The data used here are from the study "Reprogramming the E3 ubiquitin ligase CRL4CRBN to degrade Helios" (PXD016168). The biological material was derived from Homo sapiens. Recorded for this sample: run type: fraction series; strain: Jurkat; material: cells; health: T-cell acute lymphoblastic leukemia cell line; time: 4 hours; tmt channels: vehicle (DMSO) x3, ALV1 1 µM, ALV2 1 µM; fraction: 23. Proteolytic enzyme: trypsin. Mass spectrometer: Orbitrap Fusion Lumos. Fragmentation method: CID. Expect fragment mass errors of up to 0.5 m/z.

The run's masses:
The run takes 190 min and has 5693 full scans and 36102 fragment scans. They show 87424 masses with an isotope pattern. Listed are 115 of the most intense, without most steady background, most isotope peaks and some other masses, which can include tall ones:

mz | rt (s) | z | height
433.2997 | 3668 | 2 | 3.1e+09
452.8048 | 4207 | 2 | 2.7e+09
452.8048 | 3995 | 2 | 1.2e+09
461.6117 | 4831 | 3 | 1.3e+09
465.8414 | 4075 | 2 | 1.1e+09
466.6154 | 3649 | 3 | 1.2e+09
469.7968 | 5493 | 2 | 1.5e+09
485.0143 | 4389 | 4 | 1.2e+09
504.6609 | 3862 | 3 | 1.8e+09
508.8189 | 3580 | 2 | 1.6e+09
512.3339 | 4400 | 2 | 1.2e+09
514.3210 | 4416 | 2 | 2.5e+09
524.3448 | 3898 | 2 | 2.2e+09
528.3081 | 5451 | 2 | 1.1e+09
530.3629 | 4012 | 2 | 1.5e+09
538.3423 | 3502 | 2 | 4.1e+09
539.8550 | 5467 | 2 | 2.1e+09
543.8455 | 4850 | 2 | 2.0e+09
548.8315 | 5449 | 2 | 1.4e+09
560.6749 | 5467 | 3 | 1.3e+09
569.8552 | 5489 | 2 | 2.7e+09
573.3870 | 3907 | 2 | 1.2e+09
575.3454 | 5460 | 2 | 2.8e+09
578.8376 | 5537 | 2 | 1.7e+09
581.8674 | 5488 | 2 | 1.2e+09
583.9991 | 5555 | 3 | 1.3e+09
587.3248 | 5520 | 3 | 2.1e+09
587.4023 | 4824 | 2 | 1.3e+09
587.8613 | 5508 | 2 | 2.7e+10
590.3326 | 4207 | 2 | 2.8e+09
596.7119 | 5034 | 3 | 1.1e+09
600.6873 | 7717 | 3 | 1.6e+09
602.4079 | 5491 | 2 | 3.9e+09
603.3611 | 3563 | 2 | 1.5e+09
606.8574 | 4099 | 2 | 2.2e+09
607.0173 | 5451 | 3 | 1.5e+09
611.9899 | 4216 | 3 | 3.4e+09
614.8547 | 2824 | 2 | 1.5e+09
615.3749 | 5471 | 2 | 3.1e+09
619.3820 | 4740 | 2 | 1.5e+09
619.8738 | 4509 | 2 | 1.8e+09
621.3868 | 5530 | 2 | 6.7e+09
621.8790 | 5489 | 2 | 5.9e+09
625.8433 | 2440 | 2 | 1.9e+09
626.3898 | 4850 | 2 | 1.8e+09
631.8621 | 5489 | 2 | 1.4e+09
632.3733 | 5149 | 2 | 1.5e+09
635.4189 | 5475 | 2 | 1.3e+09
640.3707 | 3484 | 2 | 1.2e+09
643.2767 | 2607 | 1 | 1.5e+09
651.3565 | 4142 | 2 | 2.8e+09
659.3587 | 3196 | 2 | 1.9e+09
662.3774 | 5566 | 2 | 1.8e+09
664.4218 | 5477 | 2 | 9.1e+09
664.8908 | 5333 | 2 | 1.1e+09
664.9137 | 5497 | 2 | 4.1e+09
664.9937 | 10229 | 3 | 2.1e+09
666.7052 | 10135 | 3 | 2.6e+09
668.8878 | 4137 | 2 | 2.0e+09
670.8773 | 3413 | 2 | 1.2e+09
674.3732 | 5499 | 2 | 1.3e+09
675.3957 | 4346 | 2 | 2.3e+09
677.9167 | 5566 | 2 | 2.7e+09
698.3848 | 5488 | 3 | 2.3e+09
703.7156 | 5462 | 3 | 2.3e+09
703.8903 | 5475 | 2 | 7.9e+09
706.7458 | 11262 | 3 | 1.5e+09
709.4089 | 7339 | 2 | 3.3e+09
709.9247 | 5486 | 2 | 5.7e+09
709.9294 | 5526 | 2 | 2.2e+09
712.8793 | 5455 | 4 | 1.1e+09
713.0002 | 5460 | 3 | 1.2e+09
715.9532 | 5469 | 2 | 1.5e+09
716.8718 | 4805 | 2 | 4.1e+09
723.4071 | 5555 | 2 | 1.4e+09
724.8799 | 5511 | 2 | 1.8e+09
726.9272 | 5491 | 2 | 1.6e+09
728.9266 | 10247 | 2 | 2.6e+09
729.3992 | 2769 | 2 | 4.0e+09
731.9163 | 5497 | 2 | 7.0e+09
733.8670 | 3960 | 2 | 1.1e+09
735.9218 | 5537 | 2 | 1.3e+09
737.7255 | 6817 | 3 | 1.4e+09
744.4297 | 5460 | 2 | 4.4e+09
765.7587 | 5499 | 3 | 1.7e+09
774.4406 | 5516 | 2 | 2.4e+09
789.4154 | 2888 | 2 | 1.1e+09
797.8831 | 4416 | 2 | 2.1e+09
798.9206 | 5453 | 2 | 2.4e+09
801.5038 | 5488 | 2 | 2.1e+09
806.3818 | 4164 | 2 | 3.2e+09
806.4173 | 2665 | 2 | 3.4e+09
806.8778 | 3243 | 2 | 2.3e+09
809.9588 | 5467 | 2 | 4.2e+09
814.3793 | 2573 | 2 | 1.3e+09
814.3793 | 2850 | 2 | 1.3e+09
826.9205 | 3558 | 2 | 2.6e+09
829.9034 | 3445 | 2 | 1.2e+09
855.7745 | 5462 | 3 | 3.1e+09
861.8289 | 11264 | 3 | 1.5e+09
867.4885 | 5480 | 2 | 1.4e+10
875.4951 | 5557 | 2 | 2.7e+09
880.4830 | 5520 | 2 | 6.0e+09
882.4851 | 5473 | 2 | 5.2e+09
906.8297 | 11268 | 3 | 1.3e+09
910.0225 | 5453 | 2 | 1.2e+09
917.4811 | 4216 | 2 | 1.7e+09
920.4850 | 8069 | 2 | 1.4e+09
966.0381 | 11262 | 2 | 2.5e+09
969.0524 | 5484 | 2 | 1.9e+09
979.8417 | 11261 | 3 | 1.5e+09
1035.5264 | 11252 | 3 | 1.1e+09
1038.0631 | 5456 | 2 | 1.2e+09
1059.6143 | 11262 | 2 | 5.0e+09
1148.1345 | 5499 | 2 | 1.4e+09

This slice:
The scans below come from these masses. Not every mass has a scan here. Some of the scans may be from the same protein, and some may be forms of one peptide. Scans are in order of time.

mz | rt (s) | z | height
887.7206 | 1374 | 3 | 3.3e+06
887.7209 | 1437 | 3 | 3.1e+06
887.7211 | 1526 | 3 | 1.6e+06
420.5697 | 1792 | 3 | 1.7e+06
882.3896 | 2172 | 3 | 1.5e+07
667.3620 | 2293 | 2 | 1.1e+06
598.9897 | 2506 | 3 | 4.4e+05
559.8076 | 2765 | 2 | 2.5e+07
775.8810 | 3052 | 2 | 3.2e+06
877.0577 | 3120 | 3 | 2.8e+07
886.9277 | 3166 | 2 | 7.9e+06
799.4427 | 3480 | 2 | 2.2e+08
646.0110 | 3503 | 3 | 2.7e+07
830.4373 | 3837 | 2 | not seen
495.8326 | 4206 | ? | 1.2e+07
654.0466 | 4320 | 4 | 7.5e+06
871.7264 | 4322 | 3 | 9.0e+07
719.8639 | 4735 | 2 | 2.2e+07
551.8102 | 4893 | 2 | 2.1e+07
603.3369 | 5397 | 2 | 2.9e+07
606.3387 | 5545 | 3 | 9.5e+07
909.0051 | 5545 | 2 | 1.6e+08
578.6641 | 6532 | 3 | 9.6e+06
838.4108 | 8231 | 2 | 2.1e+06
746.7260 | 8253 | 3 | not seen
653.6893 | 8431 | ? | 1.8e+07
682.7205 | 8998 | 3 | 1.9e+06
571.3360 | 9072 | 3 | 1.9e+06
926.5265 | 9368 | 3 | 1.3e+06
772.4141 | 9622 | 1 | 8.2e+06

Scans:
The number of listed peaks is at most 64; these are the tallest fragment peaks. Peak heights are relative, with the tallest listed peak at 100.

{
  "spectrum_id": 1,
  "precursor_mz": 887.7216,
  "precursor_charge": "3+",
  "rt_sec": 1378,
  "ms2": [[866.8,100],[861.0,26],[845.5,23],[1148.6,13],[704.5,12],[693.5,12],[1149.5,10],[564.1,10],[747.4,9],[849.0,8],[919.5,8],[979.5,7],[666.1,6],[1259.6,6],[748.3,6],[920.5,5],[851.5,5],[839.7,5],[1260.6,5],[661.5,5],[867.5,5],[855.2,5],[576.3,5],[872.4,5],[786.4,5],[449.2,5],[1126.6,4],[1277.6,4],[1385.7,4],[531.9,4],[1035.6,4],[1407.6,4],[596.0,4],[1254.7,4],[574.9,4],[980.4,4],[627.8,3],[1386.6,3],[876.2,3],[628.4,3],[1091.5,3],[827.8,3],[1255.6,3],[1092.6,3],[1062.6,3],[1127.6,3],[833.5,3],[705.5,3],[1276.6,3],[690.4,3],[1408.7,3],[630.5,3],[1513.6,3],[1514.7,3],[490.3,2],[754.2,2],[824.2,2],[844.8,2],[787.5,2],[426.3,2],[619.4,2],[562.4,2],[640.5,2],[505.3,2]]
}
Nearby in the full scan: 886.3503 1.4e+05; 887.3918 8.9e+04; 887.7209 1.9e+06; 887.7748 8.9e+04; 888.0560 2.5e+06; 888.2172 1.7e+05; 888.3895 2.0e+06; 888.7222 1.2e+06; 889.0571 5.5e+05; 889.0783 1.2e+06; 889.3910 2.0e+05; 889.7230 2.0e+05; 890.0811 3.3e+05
Ion assignments:
449.2  y(4)
562.4  y(5) +L
690.4  y(7) +GA
747.4  y(8) +G
919.5  y(10) +GD
1091.5  y(12) +GD
1148.6  y(13) +G
574.9  y(13)^2
1276.6  y(14) +Q
1407.6  y(15) +M
979.5  y(19)^2
505.3  b(2) +[TMT6plex]-M[Oxidation]Q
576.3  b(3) +A
564.1  b(7)^2
1254.7  b(8) +Q
1385.7  b(9) +M
693.5  b(9)^2
1513.6  b(10) +Q
849.0  b(22)^3
845.5  y(9)-NH3
1259.6  y(14)-NH3
704.5  y(15)^2 or b(4)
748.3  y(8) iso1
920.5  y(10) iso1
1149.5  y(13) iso1
1255.6  b(8) iso1
1260.6  y(14)-NH3 iso1
1386.6  b(9) iso1
1408.7  y(15) iso1
1514.7  b(10) iso1
Ranking:
1) [TMT6plex]-M[Oxidation]QAQM[Dioxidation]QMQMQGGDGDGGALGHHV (70%)
2) [TMT6plex]-M[Dioxidation]QAQMQM[Oxidation]QMQGGDGDGGALGHHV (15%)
3) [TMT6plex]-MQAQM[Dioxidation]QM[Oxidation]QMQGGDGDGGALGHHV (5%)

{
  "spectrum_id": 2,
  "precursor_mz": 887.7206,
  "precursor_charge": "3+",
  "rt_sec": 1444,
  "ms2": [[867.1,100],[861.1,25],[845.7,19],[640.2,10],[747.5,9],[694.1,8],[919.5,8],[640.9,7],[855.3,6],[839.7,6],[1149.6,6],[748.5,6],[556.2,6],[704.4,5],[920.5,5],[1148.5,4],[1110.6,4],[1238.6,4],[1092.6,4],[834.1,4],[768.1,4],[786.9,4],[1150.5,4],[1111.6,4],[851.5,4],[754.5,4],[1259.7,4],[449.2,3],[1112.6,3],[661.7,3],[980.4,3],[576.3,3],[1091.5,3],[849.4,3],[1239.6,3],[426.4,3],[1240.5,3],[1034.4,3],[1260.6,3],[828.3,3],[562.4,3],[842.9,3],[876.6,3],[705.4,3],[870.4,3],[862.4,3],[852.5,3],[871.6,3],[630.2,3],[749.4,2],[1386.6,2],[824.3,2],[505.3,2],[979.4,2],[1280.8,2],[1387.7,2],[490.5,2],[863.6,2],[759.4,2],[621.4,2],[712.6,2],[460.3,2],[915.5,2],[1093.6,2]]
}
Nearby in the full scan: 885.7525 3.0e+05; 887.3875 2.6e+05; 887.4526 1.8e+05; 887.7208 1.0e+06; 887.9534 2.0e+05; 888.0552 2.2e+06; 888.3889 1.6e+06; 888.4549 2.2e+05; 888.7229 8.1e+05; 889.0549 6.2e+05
Ion assignments:
562.4  y(5)
747.5  y(8) +GGA
862.4  y(9) +D
919.5  y(10) +G
1034.4  y(11) +D
1091.5  y(12) +G
1148.5  y(13) +G
851.5  b(5)
979.4  b(6) +Q
1110.6  b(7) +M
1238.6  b(8) +Q
1092.6  b(7)-H2O
920.5  y(10) iso1
1239.6  b(8) iso1
Ranking:
1) [TMT6plex]-MQAQM[Dioxidation]QMQM[Oxidation]QGGDGDGGALGHHV (30%)
2) [TMT6plex]-M[Oxidation]QAQM[Dioxidation]QMQMQGGDGDGGALGHHV (20%)
3) [TMT6plex]-M[Oxidation]QAQMQM[Dioxidation]QMQGGDGDGGALGHHV (20%)
4) [TMT6plex]-M[Oxidation]QAQMQMQM[Dioxidation]QGGDGDGGALGHHV (10%)

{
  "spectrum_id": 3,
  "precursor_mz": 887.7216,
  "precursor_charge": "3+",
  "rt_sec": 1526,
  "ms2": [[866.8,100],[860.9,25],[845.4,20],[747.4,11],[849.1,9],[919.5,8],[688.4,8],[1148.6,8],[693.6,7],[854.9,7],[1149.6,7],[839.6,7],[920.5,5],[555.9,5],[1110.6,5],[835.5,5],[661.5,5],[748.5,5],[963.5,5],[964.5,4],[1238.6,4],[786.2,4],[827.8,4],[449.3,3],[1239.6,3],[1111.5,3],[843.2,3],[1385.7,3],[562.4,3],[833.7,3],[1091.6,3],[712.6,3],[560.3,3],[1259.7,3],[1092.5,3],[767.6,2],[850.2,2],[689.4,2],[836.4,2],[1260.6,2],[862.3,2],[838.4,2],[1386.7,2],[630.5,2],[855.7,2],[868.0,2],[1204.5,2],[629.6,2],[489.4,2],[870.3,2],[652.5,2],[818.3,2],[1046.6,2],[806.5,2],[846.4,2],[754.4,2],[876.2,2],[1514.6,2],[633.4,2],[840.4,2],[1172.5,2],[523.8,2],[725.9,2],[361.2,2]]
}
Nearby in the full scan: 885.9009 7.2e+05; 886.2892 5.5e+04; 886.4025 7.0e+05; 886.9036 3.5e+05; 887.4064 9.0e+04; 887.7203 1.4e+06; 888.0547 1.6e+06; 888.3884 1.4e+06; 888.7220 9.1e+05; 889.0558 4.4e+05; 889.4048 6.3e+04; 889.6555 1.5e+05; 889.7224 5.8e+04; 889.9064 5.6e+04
Ion assignments:
449.3  y(4)
562.4  y(5) +L
633.4  y(6) +A
747.4  y(8) +GG
919.5  y(10) +GD
1091.6  y(12) +GD
1148.6  y(13) +G
712.6  y(15)^2 +M[Oxidation]Q
361.2  b(1) +[TMT6plex]-M
489.4  b(2) +Q
560.3  b(3) +A
688.4  b(4) +Q
1110.6  b(7) +M[Dioxidation]QM
1238.6  b(8) +Q
1385.7  b(9) +M[Oxidation]
849.1  b(22)^3
845.4  y(9)-NH3
689.4  b(4) iso1
748.5  y(8) iso1
846.4  y(9)-NH3 iso1
920.5  y(10) iso1
1111.5  b(7) iso1
1149.6  y(13) iso1
1239.6  b(8) iso1
1386.7  b(9) iso1
Ranking:
1) [TMT6plex]-MQAQM[Dioxidation]QMQM[Oxidation]QGGDGDGGALGHHV (60%)
2) [TMT6plex]-MQAQMQM[Dioxidation]QM[Oxidation]QGGDGDGGALGHHV (25%)

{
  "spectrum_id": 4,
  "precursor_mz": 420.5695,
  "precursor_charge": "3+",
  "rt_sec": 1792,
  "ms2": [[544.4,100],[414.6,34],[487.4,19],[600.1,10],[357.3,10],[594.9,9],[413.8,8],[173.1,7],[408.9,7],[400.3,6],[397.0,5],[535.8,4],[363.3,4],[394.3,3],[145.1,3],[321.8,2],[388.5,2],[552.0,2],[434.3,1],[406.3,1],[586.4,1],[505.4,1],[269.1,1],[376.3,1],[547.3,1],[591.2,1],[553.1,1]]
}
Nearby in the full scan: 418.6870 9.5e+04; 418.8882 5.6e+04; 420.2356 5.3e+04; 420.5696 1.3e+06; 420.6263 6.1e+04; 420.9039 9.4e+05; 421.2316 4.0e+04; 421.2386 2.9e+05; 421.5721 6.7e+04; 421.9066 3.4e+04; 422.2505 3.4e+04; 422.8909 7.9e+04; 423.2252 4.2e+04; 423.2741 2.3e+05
Ion assignments:
357.3  y(4)^2
413.8  y(5)^2 +L
544.4  y(7)^2 +NF
363.3  y(7)^3
594.9  y(8)^2 +T
397.0  y(8)^3
173.1  b(2) +AT
434.3  b(4) +NF
547.3  b(5) +L
145.1  a(2)
487.4  y(6)^2 or y(2)-H2O
414.6  precursor-H2O^3
Ranking:
1) ATNFLAHEK[TMT6plex] (99%)

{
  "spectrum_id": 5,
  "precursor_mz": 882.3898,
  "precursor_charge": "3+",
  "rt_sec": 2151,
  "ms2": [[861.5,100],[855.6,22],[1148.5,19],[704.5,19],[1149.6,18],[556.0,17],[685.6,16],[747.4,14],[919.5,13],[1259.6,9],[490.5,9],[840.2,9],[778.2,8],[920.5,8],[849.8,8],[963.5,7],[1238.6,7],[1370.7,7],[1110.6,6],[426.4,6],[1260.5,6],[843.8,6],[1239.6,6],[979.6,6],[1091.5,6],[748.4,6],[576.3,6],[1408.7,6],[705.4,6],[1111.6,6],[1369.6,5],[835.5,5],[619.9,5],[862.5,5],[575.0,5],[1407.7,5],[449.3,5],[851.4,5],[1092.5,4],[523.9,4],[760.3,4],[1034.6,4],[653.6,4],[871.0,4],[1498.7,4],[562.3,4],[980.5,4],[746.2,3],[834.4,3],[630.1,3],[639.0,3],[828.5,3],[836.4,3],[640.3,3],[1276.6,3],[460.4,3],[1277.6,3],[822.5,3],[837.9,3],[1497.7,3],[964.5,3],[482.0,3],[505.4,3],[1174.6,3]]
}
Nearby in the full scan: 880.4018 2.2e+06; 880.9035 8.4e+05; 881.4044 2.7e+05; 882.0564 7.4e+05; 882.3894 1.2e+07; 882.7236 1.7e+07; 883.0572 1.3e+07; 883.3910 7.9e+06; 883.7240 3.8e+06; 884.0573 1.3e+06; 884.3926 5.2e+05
Ion assignments:
449.3  y(4)
562.3  y(5) +L
747.4  y(8) +GGA
919.5  y(10) +GD
1034.6  y(11) +D
1091.5  y(12) +G
1148.5  y(13) +G
575.0  y(13)^2
1276.6  y(14) +Q
639.0  y(14)^2
1407.7  y(15) +M
505.4  b(2) +[TMT6plex]-M[Oxidation]Q
576.3  b(3) +A
704.5  b(4) +Q
851.4  b(5) +M[Oxidation]
979.6  b(6) +Q
490.5  b(6)^2
1110.6  b(7) +M
556.0  b(7)^2
1238.6  b(8) +Q
1369.6  b(9) +M
685.6  b(9)^2
1497.7  b(10) +Q
778.2  b(11)^2 +G
1259.6  y(14)-NH3
705.4  b(4) iso1
748.4  y(8) iso1
920.5  y(10) iso1
980.5  b(6) iso1
1111.6  b(7) iso1
1239.6  b(8) iso1
1260.5  y(14)-NH3 iso1
1277.6  y(14) iso1
Ranking:
1) [TMT6plex]-M[Oxidation]QAQM[Oxidation]QMQMQGGDGDGGALGHHV (55%)
2) [TMT6plex]-M[Oxidation]QAQMQM[Oxidation]QMQGGDGDGGALGHHV (40%)

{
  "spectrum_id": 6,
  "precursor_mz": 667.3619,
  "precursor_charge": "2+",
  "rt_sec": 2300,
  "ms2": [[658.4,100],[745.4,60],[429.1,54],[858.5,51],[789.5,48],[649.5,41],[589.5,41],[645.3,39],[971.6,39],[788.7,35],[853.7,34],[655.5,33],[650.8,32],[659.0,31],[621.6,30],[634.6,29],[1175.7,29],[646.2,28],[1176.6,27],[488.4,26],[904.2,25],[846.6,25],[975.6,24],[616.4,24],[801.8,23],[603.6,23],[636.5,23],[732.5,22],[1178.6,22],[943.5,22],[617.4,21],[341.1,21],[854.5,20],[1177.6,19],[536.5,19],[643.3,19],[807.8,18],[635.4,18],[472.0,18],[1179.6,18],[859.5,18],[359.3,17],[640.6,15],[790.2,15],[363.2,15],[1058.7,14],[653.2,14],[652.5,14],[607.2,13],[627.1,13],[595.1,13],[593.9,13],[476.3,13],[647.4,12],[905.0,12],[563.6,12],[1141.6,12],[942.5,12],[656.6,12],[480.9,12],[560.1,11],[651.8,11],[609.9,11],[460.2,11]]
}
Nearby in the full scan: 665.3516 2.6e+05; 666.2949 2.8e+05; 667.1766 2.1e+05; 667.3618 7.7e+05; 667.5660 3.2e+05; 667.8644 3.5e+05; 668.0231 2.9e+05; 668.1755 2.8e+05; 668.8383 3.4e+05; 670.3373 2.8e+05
Ion assignments:
363.2  y(3) +STR
476.3  y(4) +L
589.5  y(5) +I
846.6  y(7) +QE
975.6  y(8) +E
359.3  b(1) +[TMT6plex]-E
488.4  b(2) +E
616.4  b(3) +Q
745.4  b(4) +E
858.5  b(5) +I
971.6  b(6) +L
1058.7  b(7) +S
1141.6  b(8)-H2O
658.4  precursor-H2O^2
859.5  b(5) iso1
Ranking:
1) [TMT6plex]-EEQEILSTR (99%)

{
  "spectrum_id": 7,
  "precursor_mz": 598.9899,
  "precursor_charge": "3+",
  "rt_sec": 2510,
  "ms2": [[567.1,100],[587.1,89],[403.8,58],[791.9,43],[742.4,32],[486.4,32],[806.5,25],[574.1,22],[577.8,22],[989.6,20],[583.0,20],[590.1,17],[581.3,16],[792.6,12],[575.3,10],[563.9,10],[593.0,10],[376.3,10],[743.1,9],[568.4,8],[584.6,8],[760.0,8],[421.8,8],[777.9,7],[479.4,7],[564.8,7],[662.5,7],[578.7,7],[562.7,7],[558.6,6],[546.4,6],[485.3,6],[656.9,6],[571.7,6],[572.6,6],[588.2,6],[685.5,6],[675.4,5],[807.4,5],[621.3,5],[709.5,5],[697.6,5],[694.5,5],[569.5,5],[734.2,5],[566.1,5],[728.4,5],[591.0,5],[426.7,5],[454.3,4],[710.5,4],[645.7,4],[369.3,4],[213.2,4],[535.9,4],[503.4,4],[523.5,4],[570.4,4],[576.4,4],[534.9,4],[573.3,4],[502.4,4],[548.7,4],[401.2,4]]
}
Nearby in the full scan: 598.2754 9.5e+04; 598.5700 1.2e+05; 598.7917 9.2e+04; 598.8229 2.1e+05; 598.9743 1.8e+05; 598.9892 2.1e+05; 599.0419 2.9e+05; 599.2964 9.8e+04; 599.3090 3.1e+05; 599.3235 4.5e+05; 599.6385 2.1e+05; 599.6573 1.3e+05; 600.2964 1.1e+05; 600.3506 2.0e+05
Ion assignments:
709.5  y(7)
806.5  y(8) +P
403.8  y(8)^2
662.5  y(14)^2
989.6  b(8)
486.4  b(8)-H2O^2
807.4  y(8) iso1
Ranking:
1) [TMT6plex]-ELAGNSSTPPPVSPGR (90%)

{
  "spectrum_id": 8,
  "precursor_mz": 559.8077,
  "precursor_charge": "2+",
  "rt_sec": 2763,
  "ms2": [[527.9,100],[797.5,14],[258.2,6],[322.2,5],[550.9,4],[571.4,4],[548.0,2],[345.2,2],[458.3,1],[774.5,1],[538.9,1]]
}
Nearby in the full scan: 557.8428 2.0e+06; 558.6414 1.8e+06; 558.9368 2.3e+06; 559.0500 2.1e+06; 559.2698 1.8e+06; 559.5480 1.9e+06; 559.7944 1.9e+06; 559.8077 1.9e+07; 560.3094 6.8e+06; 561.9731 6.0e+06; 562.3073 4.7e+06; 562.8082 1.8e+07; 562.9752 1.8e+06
Ion assignments:
322.2  y(2) +M[Oxidation]R
774.5  y(6)
345.2  b(1) +[TMT6plex]-D
458.3  b(2) +L
571.4  b(3) +L
797.5  b(5) +PE
550.9  precursor-H2O^2
Ranking:
1) [TMT6plex]-DLLPEM[Oxidation]R (99%)

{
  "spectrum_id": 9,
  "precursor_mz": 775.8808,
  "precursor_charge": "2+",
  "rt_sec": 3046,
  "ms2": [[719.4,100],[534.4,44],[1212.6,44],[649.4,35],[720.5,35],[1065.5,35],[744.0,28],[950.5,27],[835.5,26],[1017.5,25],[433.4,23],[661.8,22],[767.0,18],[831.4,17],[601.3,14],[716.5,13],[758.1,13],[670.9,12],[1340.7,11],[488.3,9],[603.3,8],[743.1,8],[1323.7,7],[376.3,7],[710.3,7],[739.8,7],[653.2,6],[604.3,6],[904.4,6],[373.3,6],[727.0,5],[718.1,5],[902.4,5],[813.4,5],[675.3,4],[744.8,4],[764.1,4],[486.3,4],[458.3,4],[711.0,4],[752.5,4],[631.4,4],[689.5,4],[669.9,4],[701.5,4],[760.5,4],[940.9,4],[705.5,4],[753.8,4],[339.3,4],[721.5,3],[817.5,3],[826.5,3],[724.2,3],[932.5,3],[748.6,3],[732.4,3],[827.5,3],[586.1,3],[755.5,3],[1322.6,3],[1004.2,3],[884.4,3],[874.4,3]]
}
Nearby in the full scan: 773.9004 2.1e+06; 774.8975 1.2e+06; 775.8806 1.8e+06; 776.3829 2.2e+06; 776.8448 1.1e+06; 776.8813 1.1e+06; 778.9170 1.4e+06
Ion assignments:
376.3  y(1) +K[TMT6plex]
433.4  y(2) +G
534.4  y(3) +T
649.4  y(4) +D
720.5  y(5) +A
835.5  y(6) +D
950.5  y(7) +D
1065.5  y(8) +D
1212.6  y(9) +F
1340.7  y(10) +Q
670.9  y(10)^2
719.4  y(11)^2 +P
339.3  b(3) +LPQ
486.3  b(4) +F
601.3  b(5) +D
716.5  b(6) +D
831.4  b(7) +D
902.4  b(8) +A
1017.5  b(9) +D
631.4  y(4)-H2O
817.5  y(6)-H2O
932.5  y(7)-H2O
1322.6  y(10)-H2O
1323.7  y(10)-NH3
661.8  y(10)-H2O^2
813.4  b(7)-H2O
884.4  b(8)-H2O
458.3  a(4)
767.0  precursor-H2O^2
721.5  y(5) iso1
Ranking:
1) LPQFDDDADTGK[TMT6plex] (99%)

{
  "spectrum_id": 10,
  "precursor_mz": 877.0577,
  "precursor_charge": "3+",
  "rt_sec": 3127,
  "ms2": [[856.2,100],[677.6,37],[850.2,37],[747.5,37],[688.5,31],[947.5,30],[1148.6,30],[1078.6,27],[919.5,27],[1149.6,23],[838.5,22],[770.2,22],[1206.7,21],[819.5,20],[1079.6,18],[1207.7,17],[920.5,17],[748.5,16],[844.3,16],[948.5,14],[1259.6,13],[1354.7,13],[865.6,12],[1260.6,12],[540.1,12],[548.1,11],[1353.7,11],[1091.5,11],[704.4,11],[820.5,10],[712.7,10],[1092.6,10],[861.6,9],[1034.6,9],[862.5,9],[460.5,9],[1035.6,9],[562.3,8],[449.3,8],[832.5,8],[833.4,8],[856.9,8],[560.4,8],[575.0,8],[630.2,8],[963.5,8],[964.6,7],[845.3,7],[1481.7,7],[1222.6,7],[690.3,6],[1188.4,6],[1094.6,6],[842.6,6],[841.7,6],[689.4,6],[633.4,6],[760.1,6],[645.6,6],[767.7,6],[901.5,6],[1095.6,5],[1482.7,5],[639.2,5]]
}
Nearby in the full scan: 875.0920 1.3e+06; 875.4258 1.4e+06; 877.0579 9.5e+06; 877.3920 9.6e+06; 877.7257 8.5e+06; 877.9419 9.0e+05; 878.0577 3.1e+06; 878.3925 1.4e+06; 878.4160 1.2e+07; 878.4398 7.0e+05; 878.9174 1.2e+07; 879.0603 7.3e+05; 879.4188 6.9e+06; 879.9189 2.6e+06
Ion assignments:
449.3  y(4)
562.3  y(5) +L
633.4  y(6) +A
690.3  y(7) +G
747.5  y(8) +G
862.5  y(9) +D
919.5  y(10) +G
460.5  y(10)^2
1091.5  y(12) +GD
1148.6  y(13) +G
575.0  y(13)^2
704.4  y(15)^2 +MQ
560.4  b(3) +[TMT6plex]-MQA
688.5  b(4) +Q
819.5  b(5) +M
947.5  b(6) +Q
1094.6  b(7) +M[Oxidation]
1222.6  b(8) +Q
1353.7  b(9) +M
677.6  b(9)^2
1481.7  b(10) +Q
770.2  b(11)^2 +G
856.2  b(13)^2 +GD
901.5  y(10)-H2O
1259.6  y(14)-NH3
1034.6  b(18)^2 or y(11)
689.4  b(4) iso1
748.5  y(8) iso1
820.5  b(5) iso1
920.5  y(10) iso1
948.5  b(6) iso1
1095.6  b(7) iso1
1149.6  y(13) iso1
1260.6  y(14)-NH3 iso1
1482.7  b(10) iso1
Ranking:
1) [TMT6plex]-MQAQMQM[Oxidation]QMQGGDGDGGALGHHV (70%)
2) [TMT6plex]-MQAQMQMQM[Oxidation]QGGDGDGGALGHHV (25%)

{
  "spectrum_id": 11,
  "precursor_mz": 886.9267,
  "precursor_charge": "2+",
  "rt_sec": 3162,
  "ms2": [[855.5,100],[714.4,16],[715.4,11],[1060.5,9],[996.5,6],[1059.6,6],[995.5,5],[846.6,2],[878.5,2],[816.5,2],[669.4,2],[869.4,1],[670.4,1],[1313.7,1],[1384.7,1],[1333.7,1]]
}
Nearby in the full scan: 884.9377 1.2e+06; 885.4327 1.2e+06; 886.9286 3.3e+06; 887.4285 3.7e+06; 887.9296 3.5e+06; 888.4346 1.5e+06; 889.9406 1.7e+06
Ion assignments:
714.4  y(8)
669.4  b(3) +[TMT6plex]-FYE
1059.6  b(6) +QM[Oxidation]N[Deamidated]
Ranking:
1) [TMT6plex]-FYEQM[Oxidation]N[Deamidated]GPVAGASR (50%)

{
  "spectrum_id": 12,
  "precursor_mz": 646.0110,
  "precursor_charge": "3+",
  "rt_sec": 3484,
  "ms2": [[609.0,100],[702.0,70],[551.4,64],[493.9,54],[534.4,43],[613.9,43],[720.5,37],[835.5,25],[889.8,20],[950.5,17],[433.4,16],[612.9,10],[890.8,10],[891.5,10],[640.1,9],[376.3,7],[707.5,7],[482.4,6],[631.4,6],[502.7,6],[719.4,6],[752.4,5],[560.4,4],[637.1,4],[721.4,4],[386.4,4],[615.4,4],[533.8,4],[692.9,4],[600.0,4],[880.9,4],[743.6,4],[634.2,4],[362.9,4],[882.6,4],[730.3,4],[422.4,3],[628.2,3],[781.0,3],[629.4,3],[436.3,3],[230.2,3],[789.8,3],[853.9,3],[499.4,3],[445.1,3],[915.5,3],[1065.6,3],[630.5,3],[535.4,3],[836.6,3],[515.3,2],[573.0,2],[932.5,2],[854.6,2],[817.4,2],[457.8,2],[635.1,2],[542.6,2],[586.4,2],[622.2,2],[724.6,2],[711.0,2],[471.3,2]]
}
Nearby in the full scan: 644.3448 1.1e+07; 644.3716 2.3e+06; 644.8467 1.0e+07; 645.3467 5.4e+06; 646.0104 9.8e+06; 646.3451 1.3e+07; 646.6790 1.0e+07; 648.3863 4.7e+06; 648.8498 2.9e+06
Compared with scan 9, the neutral mass is about 385.26 Da heavier. Recurring here: scan 9's y(1), y(2), y(3), y(5), y(6), y(7), y(8) and y(11)^2. Moved by the same mass: that scan's b(3) to 724.6 (b(4) here).
Ion assignments:
376.3  y(1) +K[TMT6plex]
433.4  y(2) +G
534.4  y(3) +T
720.5  y(5) +AD
835.5  y(6) +D
950.5  y(7) +D
1065.6  y(8) +D
719.4  y(11)^2 +PQF
386.4  b(1) +[TMT6plex]-R
499.4  b(2) +L
724.6  b(4) +PQ
436.3  b(5)^2 +F
493.9  b(6)^2 +D
551.4  b(7)^2 +D
609.0  b(8)^2 +D
702.0  b(10)^2 +AD
752.4  b(11)^2 +T
781.0  b(12)^2 +G
631.4  y(4)-H2O
932.5  y(7)-H2O
482.4  b(2)-NH3
707.5  b(4)-NH3
854.6  b(5)-NH3
640.1  precursor-H2O^3
535.4  y(3) iso1
721.4  y(5) iso1
836.6  y(6) iso1
Ranking:
1) [TMT6plex]-RLPQFDDDADTGK[TMT6plex] (99%)

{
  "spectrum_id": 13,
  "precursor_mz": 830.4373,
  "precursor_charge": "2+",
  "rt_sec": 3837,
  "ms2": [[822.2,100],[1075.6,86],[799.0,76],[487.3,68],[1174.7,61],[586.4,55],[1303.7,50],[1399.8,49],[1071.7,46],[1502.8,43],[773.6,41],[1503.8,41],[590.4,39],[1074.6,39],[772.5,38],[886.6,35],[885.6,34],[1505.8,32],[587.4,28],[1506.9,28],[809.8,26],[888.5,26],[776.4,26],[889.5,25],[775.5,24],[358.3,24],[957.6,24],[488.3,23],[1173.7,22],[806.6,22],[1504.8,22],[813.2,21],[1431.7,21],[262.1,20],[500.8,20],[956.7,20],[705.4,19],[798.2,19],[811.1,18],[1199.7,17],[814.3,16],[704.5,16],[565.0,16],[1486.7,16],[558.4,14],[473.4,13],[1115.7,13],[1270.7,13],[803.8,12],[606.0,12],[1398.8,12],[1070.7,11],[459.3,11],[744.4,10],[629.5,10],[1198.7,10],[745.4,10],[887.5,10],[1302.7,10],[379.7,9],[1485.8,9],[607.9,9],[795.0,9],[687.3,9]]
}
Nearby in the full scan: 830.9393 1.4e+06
Ion assignments:
262.1  y(2) +SR
590.4  y(6)
704.5  y(7) +N
775.5  y(8) +A
888.5  y(9) +L
1074.6  y(10) +W
1173.7  y(11) +V
1302.7  y(12) +E
358.3  b(1) +[TMT6plex]-Q
487.3  b(2) +E
586.4  b(3) +V
772.5  b(4) +W
885.6  b(5) +L
956.7  b(6) +A
1070.7  b(7) +N
1198.7  b(9) +GA
1398.8  b(11) +AE
1485.8  b(12) +S
687.3  y(7)-NH3
459.3  a(2)
558.4  a(3)
488.3  b(2) iso1
Ranking:
1) [TMT6plex]-QEVWLANGAAESR (99%)

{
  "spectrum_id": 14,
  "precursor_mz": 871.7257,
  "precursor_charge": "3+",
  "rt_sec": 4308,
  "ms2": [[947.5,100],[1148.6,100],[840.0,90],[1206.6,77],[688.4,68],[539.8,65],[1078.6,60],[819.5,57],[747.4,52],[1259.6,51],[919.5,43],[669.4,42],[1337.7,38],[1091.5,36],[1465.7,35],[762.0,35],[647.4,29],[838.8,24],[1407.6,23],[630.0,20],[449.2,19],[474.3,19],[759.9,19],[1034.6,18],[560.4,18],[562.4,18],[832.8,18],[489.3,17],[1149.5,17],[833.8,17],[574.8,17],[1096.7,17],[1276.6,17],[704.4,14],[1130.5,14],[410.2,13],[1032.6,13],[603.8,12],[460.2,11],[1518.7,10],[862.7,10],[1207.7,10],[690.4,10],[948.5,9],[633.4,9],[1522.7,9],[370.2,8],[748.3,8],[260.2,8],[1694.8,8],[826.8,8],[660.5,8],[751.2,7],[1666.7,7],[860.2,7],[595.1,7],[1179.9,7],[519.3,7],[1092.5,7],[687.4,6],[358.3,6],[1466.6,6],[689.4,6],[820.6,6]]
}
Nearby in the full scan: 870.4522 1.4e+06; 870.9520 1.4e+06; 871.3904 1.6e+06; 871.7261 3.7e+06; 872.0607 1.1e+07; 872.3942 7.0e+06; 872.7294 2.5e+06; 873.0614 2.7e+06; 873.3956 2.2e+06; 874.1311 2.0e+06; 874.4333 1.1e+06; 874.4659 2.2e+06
Ion assignments:
449.2  y(4)
562.4  y(5) +L
633.4  y(6) +A
690.4  y(7) +G
747.4  y(8) +G
919.5  y(10) +GD
460.2  y(10)^2
1034.6  y(11) +D
1091.5  y(12) +G
1148.6  y(13) +G
574.8  y(13)^2
1276.6  y(14) +Q
1407.6  y(15) +M
704.4  y(15)^2
1666.7  y(17) +MQ
489.3  b(2) +[TMT6plex]-MQ
560.4  b(3) +A
688.4  b(4) +Q
819.5  b(5) +M
410.2  b(5)^2
947.5  b(6) +Q
474.3  b(6)^2
1078.6  b(7) +M
539.8  b(7)^2
1206.6  b(8) +Q
603.8  b(8)^2
1337.7  b(9) +M
669.4  b(9)^2
1465.7  b(10) +Q
1522.7  b(11) +G
762.0  b(11)^2
1694.8  b(13) +GD
1179.9  b(21)^2
832.8  b(22)^3 +H
1130.5  y(13)-H2O
630.0  y(14)-H2O^2
1518.7  y(16)-NH3
660.5  a(4)
689.4  b(4) iso1
748.3  y(8) iso1
820.6  b(5) iso1
948.5  b(6) iso1
1092.5  y(12) iso1
1149.5  y(13) iso1
1207.7  b(8) iso1
1466.6  b(10) iso1
Ranking:
1) [TMT6plex]-MQAQMQMQMQGGDGDGGALGHHV (99%)

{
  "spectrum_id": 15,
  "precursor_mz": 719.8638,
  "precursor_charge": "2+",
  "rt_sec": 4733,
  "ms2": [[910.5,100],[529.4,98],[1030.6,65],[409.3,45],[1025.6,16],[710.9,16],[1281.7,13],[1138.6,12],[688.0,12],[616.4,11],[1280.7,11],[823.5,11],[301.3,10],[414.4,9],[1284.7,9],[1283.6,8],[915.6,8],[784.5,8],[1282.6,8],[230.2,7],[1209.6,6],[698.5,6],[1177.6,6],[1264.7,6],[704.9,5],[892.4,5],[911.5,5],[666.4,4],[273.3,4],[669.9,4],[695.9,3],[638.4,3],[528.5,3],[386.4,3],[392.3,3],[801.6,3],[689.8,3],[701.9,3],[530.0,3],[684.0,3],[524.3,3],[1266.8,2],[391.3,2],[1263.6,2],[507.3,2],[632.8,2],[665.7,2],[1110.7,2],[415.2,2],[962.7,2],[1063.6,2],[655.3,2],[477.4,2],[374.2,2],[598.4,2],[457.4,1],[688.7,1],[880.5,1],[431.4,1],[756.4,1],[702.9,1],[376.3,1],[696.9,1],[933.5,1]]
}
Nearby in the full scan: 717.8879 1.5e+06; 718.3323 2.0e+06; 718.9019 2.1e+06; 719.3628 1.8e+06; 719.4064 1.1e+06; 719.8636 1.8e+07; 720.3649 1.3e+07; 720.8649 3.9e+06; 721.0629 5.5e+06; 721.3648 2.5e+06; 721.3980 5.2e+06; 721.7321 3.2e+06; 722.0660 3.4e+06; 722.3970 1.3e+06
Ion assignments:
409.3  y(3) +FSR
524.3  y(4) +D
823.5  y(7) +PAM
910.5  y(8) +S
1025.6  y(9) +D
1138.6  y(10) +I
301.3  b(1) +[TMT6plex]-A
414.4  b(2) +I
529.4  b(3) +D
616.4  b(4) +S
784.5  b(6) +PA
915.6  b(7) +M
1030.6  b(8) +D
1177.6  b(9) +F
1264.7  b(10) +S
392.3  y(3)-NH3
638.4  y(5)-NH3
892.4  y(8)-H2O
598.4  b(4)-H2O
273.3  a(1)
386.4  a(2)
710.9  precursor-H2O^2
911.5  y(8) iso1
Ranking:
1) [TMT6plex]-AIDSPAMDFSR (99%)

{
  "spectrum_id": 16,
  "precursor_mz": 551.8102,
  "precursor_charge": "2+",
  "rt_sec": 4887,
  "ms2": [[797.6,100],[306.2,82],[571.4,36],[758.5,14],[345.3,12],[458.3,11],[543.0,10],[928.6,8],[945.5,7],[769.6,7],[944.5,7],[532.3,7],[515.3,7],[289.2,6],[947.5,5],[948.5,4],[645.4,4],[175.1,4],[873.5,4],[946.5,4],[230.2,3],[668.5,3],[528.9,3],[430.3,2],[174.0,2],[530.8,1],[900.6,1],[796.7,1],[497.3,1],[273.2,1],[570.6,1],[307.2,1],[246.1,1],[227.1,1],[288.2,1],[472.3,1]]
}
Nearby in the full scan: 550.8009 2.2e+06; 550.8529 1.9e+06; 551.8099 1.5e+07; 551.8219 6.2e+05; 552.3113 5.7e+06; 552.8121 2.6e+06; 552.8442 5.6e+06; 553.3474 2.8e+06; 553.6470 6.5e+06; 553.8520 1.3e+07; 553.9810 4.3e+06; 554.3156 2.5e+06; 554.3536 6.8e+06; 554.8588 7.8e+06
Relative to scan 8, this peptide measures about 15.99 Da lighter. The peaks in common include scan 8's b(1), b(2), b(3) and b(5). Moved by the same mass: that scan's y(2) to 306.2, y(6) to 758.5.
Ion assignments:
175.1  y(1) +R
306.2  y(2) +M
532.3  y(4) +PE
645.4  y(5) +L
758.5  y(6) +L
345.3  b(1) +[TMT6plex]-D
458.3  b(2) +L
571.4  b(3) +L
668.5  b(4) +P
797.6  b(5) +E
928.6  b(6) +M
288.2  y(2)-H2O
289.2  y(2)-NH3
515.3  y(4)-NH3
430.3  a(2)
769.6  a(5)
543.0  precursor-H2O^2
Ranking:
1) [TMT6plex]-DLLPEMR (99%)

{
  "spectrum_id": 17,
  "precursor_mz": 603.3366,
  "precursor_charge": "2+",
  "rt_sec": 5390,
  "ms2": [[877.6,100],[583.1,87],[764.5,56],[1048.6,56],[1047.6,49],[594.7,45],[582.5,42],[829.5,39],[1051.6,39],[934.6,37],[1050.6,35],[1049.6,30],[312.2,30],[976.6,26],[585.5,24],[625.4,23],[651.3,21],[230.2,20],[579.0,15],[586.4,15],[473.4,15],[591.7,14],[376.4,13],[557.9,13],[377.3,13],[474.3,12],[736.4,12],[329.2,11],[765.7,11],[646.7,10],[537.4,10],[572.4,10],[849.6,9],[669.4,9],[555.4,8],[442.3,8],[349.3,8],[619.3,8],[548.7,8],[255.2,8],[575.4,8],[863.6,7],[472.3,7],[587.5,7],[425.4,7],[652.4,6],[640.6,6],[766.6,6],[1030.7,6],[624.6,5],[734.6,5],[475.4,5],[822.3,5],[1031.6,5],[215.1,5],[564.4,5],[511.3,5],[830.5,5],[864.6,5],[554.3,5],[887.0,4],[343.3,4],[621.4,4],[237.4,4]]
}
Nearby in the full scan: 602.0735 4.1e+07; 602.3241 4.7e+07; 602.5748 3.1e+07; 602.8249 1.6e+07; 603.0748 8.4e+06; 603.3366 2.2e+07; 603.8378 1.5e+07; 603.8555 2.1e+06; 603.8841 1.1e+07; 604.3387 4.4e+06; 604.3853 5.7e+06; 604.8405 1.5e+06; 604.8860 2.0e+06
Ion assignments:
329.2  y(3) +GPR
442.3  y(4) +I
555.4  y(5) +L
669.4  y(6) +N
829.5  y(7) +C[Carbamidomethyl]
377.3  b(1) +[TMT6plex]-F
537.4  b(2) +C[Carbamidomethyl]
651.3  b(3) +N
764.5  b(4) +L
877.6  b(5) +I
934.6  b(6) +G
1031.6  b(7) +P
255.2  y(2)-NH3
312.2  y(3)-NH3
425.4  y(4)-NH3
349.3  a(1)
849.6  a(5)
594.7  precursor-H2O^2
765.7  b(4) iso1
830.5  y(7) iso1
Ranking:
1) [TMT6plex]-FC[Carbamidomethyl]NLIGPR (99%)

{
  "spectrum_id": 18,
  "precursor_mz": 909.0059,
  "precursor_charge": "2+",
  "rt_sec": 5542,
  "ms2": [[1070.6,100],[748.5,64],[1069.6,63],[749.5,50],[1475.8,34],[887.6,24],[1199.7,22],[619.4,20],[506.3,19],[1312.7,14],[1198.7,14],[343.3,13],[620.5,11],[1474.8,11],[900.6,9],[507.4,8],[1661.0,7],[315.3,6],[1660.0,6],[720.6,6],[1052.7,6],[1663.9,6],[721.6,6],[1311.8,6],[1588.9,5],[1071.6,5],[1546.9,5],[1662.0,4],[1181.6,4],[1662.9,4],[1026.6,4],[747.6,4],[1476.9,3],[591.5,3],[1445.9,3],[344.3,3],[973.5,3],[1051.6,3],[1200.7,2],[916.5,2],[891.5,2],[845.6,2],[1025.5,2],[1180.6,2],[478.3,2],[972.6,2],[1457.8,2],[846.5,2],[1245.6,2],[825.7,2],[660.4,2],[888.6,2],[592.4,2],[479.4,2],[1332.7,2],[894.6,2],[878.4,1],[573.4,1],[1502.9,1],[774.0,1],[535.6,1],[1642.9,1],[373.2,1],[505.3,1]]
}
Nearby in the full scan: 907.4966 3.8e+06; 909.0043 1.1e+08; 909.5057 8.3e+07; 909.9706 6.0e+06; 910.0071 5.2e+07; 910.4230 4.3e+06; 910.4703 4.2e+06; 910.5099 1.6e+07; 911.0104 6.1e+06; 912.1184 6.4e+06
Ion assignments:
573.4  y(5)
660.4  y(6) +S
747.6  y(7) +S
1069.6  y(11)
1198.7  y(12) +E
1311.8  y(13) +L
1474.8  y(14) +Y
343.3  b(1) +[TMT6plex]-I
506.3  b(2) +Y
619.4  b(3) +L
748.5  b(4) +E
845.6  b(5) +P
1070.6  b(8) +GPA
1642.9  b(14)
1051.6  y(11)-H2O
1180.6  y(12)-H2O
1181.6  y(12)-NH3
1052.7  b(8)-H2O
315.3  a(1)
478.3  a(2)
591.5  a(3)
720.6  a(4)
507.4  b(2) iso1
1071.6  b(8) iso1
Ranking:
1) [TMT6plex]-IYLEPGPASSSLTPR (99%)

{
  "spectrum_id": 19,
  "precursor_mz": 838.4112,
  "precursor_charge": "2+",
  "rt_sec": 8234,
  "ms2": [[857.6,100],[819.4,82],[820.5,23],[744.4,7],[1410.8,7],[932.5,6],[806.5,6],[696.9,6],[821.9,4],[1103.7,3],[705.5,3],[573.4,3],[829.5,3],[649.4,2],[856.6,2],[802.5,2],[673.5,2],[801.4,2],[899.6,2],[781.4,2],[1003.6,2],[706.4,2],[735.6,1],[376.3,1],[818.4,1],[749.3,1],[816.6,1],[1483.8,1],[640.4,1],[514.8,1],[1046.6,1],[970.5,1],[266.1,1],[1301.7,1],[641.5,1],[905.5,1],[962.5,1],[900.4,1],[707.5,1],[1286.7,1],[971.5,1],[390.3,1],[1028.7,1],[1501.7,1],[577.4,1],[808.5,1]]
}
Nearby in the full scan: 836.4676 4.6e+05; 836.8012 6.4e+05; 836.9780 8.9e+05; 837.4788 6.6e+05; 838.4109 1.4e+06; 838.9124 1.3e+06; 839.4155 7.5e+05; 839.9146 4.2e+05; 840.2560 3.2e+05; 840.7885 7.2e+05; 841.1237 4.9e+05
Ion assignments:
819.4  y(7)
932.5  y(8) +I
744.4  b(4)
857.6  b(5) +I
1410.8  b(10)
820.5  y(7) iso1
Ranking:
1) [TMT6plex]-C[Carbamidomethyl]PWAIPQNTISC[Carbamidomethyl] (90%)

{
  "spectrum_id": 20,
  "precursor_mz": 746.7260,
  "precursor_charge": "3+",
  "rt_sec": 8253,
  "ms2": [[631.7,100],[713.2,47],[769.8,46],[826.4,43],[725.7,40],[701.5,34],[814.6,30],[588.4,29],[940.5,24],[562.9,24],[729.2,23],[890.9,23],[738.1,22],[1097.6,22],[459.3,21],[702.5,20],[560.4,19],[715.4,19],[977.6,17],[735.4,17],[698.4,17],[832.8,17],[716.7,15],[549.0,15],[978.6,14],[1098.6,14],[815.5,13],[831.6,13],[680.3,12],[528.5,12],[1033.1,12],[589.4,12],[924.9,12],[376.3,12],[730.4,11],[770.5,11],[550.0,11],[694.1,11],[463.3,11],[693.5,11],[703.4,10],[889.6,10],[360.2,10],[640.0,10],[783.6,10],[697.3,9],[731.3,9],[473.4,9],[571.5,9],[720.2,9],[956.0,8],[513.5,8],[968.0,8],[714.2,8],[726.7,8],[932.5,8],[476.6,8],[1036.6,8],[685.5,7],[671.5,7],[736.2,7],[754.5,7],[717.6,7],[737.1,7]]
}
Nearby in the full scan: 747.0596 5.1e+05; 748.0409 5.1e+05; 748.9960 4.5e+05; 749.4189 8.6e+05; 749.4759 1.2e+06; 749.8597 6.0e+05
Ion assignments:
360.2  y(3) +NAR
459.3  y(4) +V
588.4  y(5) +E
701.5  y(6) +I
814.6  y(7) +I
977.6  y(8) +Y
754.5  b(5)
631.7  b(9)^2
713.2  b(10)^2 +Y
769.8  b(11)^2 +I
826.4  b(12)^2 +I
589.4  y(5) iso1
702.5  y(6) iso1
815.5  y(7) iso1
Ranking:
1) [TMT6plex]-ALNPESEQYYIIEVNAR (90%)

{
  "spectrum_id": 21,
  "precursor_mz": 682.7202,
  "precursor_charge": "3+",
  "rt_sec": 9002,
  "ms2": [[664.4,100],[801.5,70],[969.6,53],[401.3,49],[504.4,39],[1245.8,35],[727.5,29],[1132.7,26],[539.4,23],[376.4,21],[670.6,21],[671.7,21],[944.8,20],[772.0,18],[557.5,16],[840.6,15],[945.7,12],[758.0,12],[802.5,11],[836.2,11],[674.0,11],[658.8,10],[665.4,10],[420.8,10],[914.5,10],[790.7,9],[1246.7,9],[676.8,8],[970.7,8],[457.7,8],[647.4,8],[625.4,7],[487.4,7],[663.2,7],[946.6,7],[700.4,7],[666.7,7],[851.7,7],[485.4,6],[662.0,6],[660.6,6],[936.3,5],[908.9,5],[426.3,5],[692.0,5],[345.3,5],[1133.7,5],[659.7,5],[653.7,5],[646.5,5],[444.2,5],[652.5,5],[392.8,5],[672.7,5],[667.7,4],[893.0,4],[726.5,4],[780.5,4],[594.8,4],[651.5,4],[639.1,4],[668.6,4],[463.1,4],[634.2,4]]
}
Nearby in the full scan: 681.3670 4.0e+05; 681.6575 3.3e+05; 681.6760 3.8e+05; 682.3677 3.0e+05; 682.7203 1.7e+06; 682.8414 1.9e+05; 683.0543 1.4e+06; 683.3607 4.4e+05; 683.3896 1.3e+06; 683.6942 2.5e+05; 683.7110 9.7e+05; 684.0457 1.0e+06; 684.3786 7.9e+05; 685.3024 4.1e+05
Ion assignments:
376.4  y(1) +K[TMT6plex]
504.4  y(2) +Q
664.4  y(3) +C[Carbamidomethyl]
801.5  y(4) +H
401.3  y(4)^2
914.5  y(5) +L
660.6  y(8)^2 +LEY
851.7  y(12)^2
345.3  b(1) +[TMT6plex]-D
444.2  b(2) +V
557.5  b(3) +I
670.6  b(4) +L
727.5  b(5) +G
840.6  b(6) +L
420.8  b(6)^2
969.6  b(7) +E
485.4  b(7)^2
1132.7  b(8) +Y
1245.8  b(9) +L
692.0  b(10)^2 +H
772.0  b(11)^2 +C[Carbamidomethyl]
836.2  b(12)^2 +Q
487.4  y(2)-NH3
646.5  y(3)-H2O
647.4  y(3)-NH3
426.3  b(2)-H2O
652.5  b(4)-H2O
539.4  b(3)-H2O or y(6)^2
676.8  precursor-H2O^3
665.4  y(3) iso1
802.5  y(4) iso1
970.7  b(7) iso1
1133.7  b(8) iso1
1246.7  b(9) iso1
Ranking:
1) [TMT6plex]-DVILGLEYLHC[Carbamidomethyl]QK[TMT6plex] (99%)

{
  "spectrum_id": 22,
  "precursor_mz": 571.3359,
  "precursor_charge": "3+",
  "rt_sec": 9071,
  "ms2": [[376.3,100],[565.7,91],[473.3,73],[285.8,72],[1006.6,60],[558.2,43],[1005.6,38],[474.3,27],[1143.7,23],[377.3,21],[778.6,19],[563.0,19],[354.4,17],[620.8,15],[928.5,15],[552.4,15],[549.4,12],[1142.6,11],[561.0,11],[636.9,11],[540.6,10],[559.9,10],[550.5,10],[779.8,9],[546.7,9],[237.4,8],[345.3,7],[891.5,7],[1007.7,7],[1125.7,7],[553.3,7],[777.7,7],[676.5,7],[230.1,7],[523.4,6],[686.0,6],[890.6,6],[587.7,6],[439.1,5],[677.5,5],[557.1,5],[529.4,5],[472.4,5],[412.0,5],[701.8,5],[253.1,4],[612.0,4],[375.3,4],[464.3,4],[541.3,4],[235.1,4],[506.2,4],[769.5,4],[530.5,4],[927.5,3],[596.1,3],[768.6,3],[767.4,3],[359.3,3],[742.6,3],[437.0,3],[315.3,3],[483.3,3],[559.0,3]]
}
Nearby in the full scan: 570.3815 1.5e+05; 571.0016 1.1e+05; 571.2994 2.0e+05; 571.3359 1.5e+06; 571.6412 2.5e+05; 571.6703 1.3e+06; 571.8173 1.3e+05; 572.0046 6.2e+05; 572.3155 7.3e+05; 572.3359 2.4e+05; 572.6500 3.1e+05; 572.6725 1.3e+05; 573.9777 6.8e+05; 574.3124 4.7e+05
Ion assignments:
376.3  y(1) +K[TMT6plex]
473.3  y(2) +P
285.8  y(3)^2 +P
354.4  y(4)^2 +H
412.0  y(5)^2 +D
529.4  b(2) +[TMT6plex]-LW
890.6  b(5) +FTL
1005.6  b(6) +D
1142.6  b(7) +H
620.8  b(8)^2 +P
359.3  y(1)-NH3
552.4  y(3)-H2O
563.0  b(7)-H2O^2
315.3  a(1)
565.7  precursor-H2O^3
377.3  y(1) iso1
474.3  y(2) iso1
553.3  y(3)-H2O iso1
Ranking:
1) [TMT6plex]-LWFTLDHPPK[TMT6plex] (90%)

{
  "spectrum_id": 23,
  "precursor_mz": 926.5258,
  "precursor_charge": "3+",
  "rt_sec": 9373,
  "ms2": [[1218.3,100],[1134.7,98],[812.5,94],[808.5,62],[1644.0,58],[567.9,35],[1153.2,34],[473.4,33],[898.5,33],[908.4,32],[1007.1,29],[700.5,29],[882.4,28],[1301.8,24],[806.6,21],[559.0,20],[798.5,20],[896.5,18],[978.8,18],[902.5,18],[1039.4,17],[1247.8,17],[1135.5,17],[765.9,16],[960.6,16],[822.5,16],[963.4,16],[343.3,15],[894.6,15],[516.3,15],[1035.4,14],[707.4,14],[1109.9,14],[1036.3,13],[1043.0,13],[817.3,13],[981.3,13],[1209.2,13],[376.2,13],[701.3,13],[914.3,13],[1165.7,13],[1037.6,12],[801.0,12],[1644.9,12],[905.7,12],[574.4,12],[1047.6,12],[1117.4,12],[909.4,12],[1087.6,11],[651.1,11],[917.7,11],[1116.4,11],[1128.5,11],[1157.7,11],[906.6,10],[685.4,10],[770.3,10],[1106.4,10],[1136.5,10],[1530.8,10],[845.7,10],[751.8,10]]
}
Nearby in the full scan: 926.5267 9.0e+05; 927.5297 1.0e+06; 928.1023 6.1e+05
Ion assignments:
376.2  y(1) +K[TMT6plex]
473.4  y(2) +P
574.4  y(3) +T
808.5  y(5) +PH
1037.6  y(7) +TQ
1247.8  y(9) +LP
1218.3  y(20)^2
812.5  y(20)^3
343.3  b(1) +[TMT6plex]-L
700.5  b(4) +PPY
960.6  b(6) +PY
1047.6  b(7) +S
1530.8  b(12)
765.9  b(12)^2
1153.2  b(19)^2
1209.2  y(20)-H2O^2
651.1  b(10)-H2O^2
707.4  b(11)-H2O^2
567.9  y(8)^2 or b(8)^2
822.5  y(13)^2 or b(13)^2
1134.7  y(8) or b(8)
1644.0  y(13) or b(13)
701.3  b(4) iso1
Ranking:
1) [TMT6plex]-LPPYPYSSPSLVLPTQPHTPK[TMT6plex] (99%)

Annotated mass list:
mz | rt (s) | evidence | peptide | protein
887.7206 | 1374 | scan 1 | [TMT6plex]-M[Oxidation]QAQM[Dioxidation]QMQMQGGDGDGGALGHHV (site uncertain) | SEPTIN2
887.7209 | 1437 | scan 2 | [TMT6plex]-MQAQM[Dioxidation]QMQM[Oxidation]QGGDGDGGALGHHV (site uncertain) | SEPTIN2
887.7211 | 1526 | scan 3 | [TMT6plex]-MQAQM[Dioxidation]QMQM[Oxidation]QGGDGDGGALGHHV (site uncertain) | SEPTIN2
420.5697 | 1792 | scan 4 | ATNFLAHEK[TMT6plex] | EEF1D
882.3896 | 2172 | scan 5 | [TMT6plex]-M[Oxidation]QAQM[Oxidation]QMQMQGGDGDGGALGHHV (site uncertain) | SEPTIN2
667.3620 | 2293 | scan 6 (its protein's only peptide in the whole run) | [TMT6plex]-EEQEILSTR | KAT6B (rests on one peptide)
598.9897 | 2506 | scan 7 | [TMT6plex]-ELAGNSSTPPPVSPGR | BCL11B
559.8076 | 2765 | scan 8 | [TMT6plex]-DLLPEM[Oxidation]R | RNASET2
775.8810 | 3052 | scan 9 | LPQFDDDADTGK[TMT6plex] | ZNHIT1
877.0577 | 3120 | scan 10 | [TMT6plex]-MQAQMQM[Oxidation]QMQGGDGDGGALGHHV (site uncertain) | SEPTIN2
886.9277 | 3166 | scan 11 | [TMT6plex]-FYEQM[Oxidation]N[Deamidated]GPVAGASR (only a guess) | EEF1D, if the peptide is right
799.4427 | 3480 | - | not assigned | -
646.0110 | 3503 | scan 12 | [TMT6plex]-RLPQFDDDADTGK[TMT6plex] | ZNHIT1
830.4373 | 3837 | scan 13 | [TMT6plex]-QEVWLANGAAESR | RNASET2
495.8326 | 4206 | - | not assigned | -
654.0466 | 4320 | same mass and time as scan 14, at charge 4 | [TMT6plex]-MQAQMQMQMQGGDGDGGALGHHV | SEPTIN2
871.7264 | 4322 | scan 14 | [TMT6plex]-MQAQMQMQMQGGDGDGGALGHHV | SEPTIN2
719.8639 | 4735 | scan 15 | [TMT6plex]-AIDSPAMDFSR | BCL11B
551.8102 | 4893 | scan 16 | [TMT6plex]-DLLPEMR | RNASET2
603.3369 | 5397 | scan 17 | [TMT6plex]-FC[Carbamidomethyl]NLIGPR | DHX40
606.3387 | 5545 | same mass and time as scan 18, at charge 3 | [TMT6plex]-IYLEPGPASSSLTPR | BCL11B
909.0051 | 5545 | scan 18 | [TMT6plex]-IYLEPGPASSSLTPR | BCL11B
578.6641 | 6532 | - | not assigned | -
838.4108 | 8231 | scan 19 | [TMT6plex]-C[Carbamidomethyl]PWAIPQNTISC[Carbamidomethyl] | RIOK3
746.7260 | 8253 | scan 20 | [TMT6plex]-ALNPESEQYYIIEVNAR | CAD
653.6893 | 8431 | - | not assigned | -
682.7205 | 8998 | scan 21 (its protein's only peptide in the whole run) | [TMT6plex]-DVILGLEYLHC[Carbamidomethyl]QK[TMT6plex] | CAMKK1 (rests on one peptide)
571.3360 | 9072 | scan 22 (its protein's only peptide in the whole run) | [TMT6plex]-LWFTLDHPPK[TMT6plex] | CYB5R1 (rests on one peptide)
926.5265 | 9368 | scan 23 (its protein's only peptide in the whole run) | [TMT6plex]-LPPYPYSSPSLVLPTQPHTPK[TMT6plex] | CRTC2 (rests on one peptide)
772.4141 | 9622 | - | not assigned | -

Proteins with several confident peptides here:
- Scans 7, 15 and 18: 3 peptides of B-cell lymphoma/leukemia 11B (BCL11B, Q9C0K0). These scans cover residues 248-262, 355-365 and 369-384 of its 894 residues.
- Scans 8, 13 and 16: 2 peptides of Ribonuclease T2 (RNASET2, O00584). These scans cover residues 88-94 and 224-236 of its 256 residues.
- Scans 9 and 12: 2 peptides of Zinc finger HIT domain-containing protein 1 (ZNHIT1, O43257). These scans cover residues 54-66 of its 154 residues.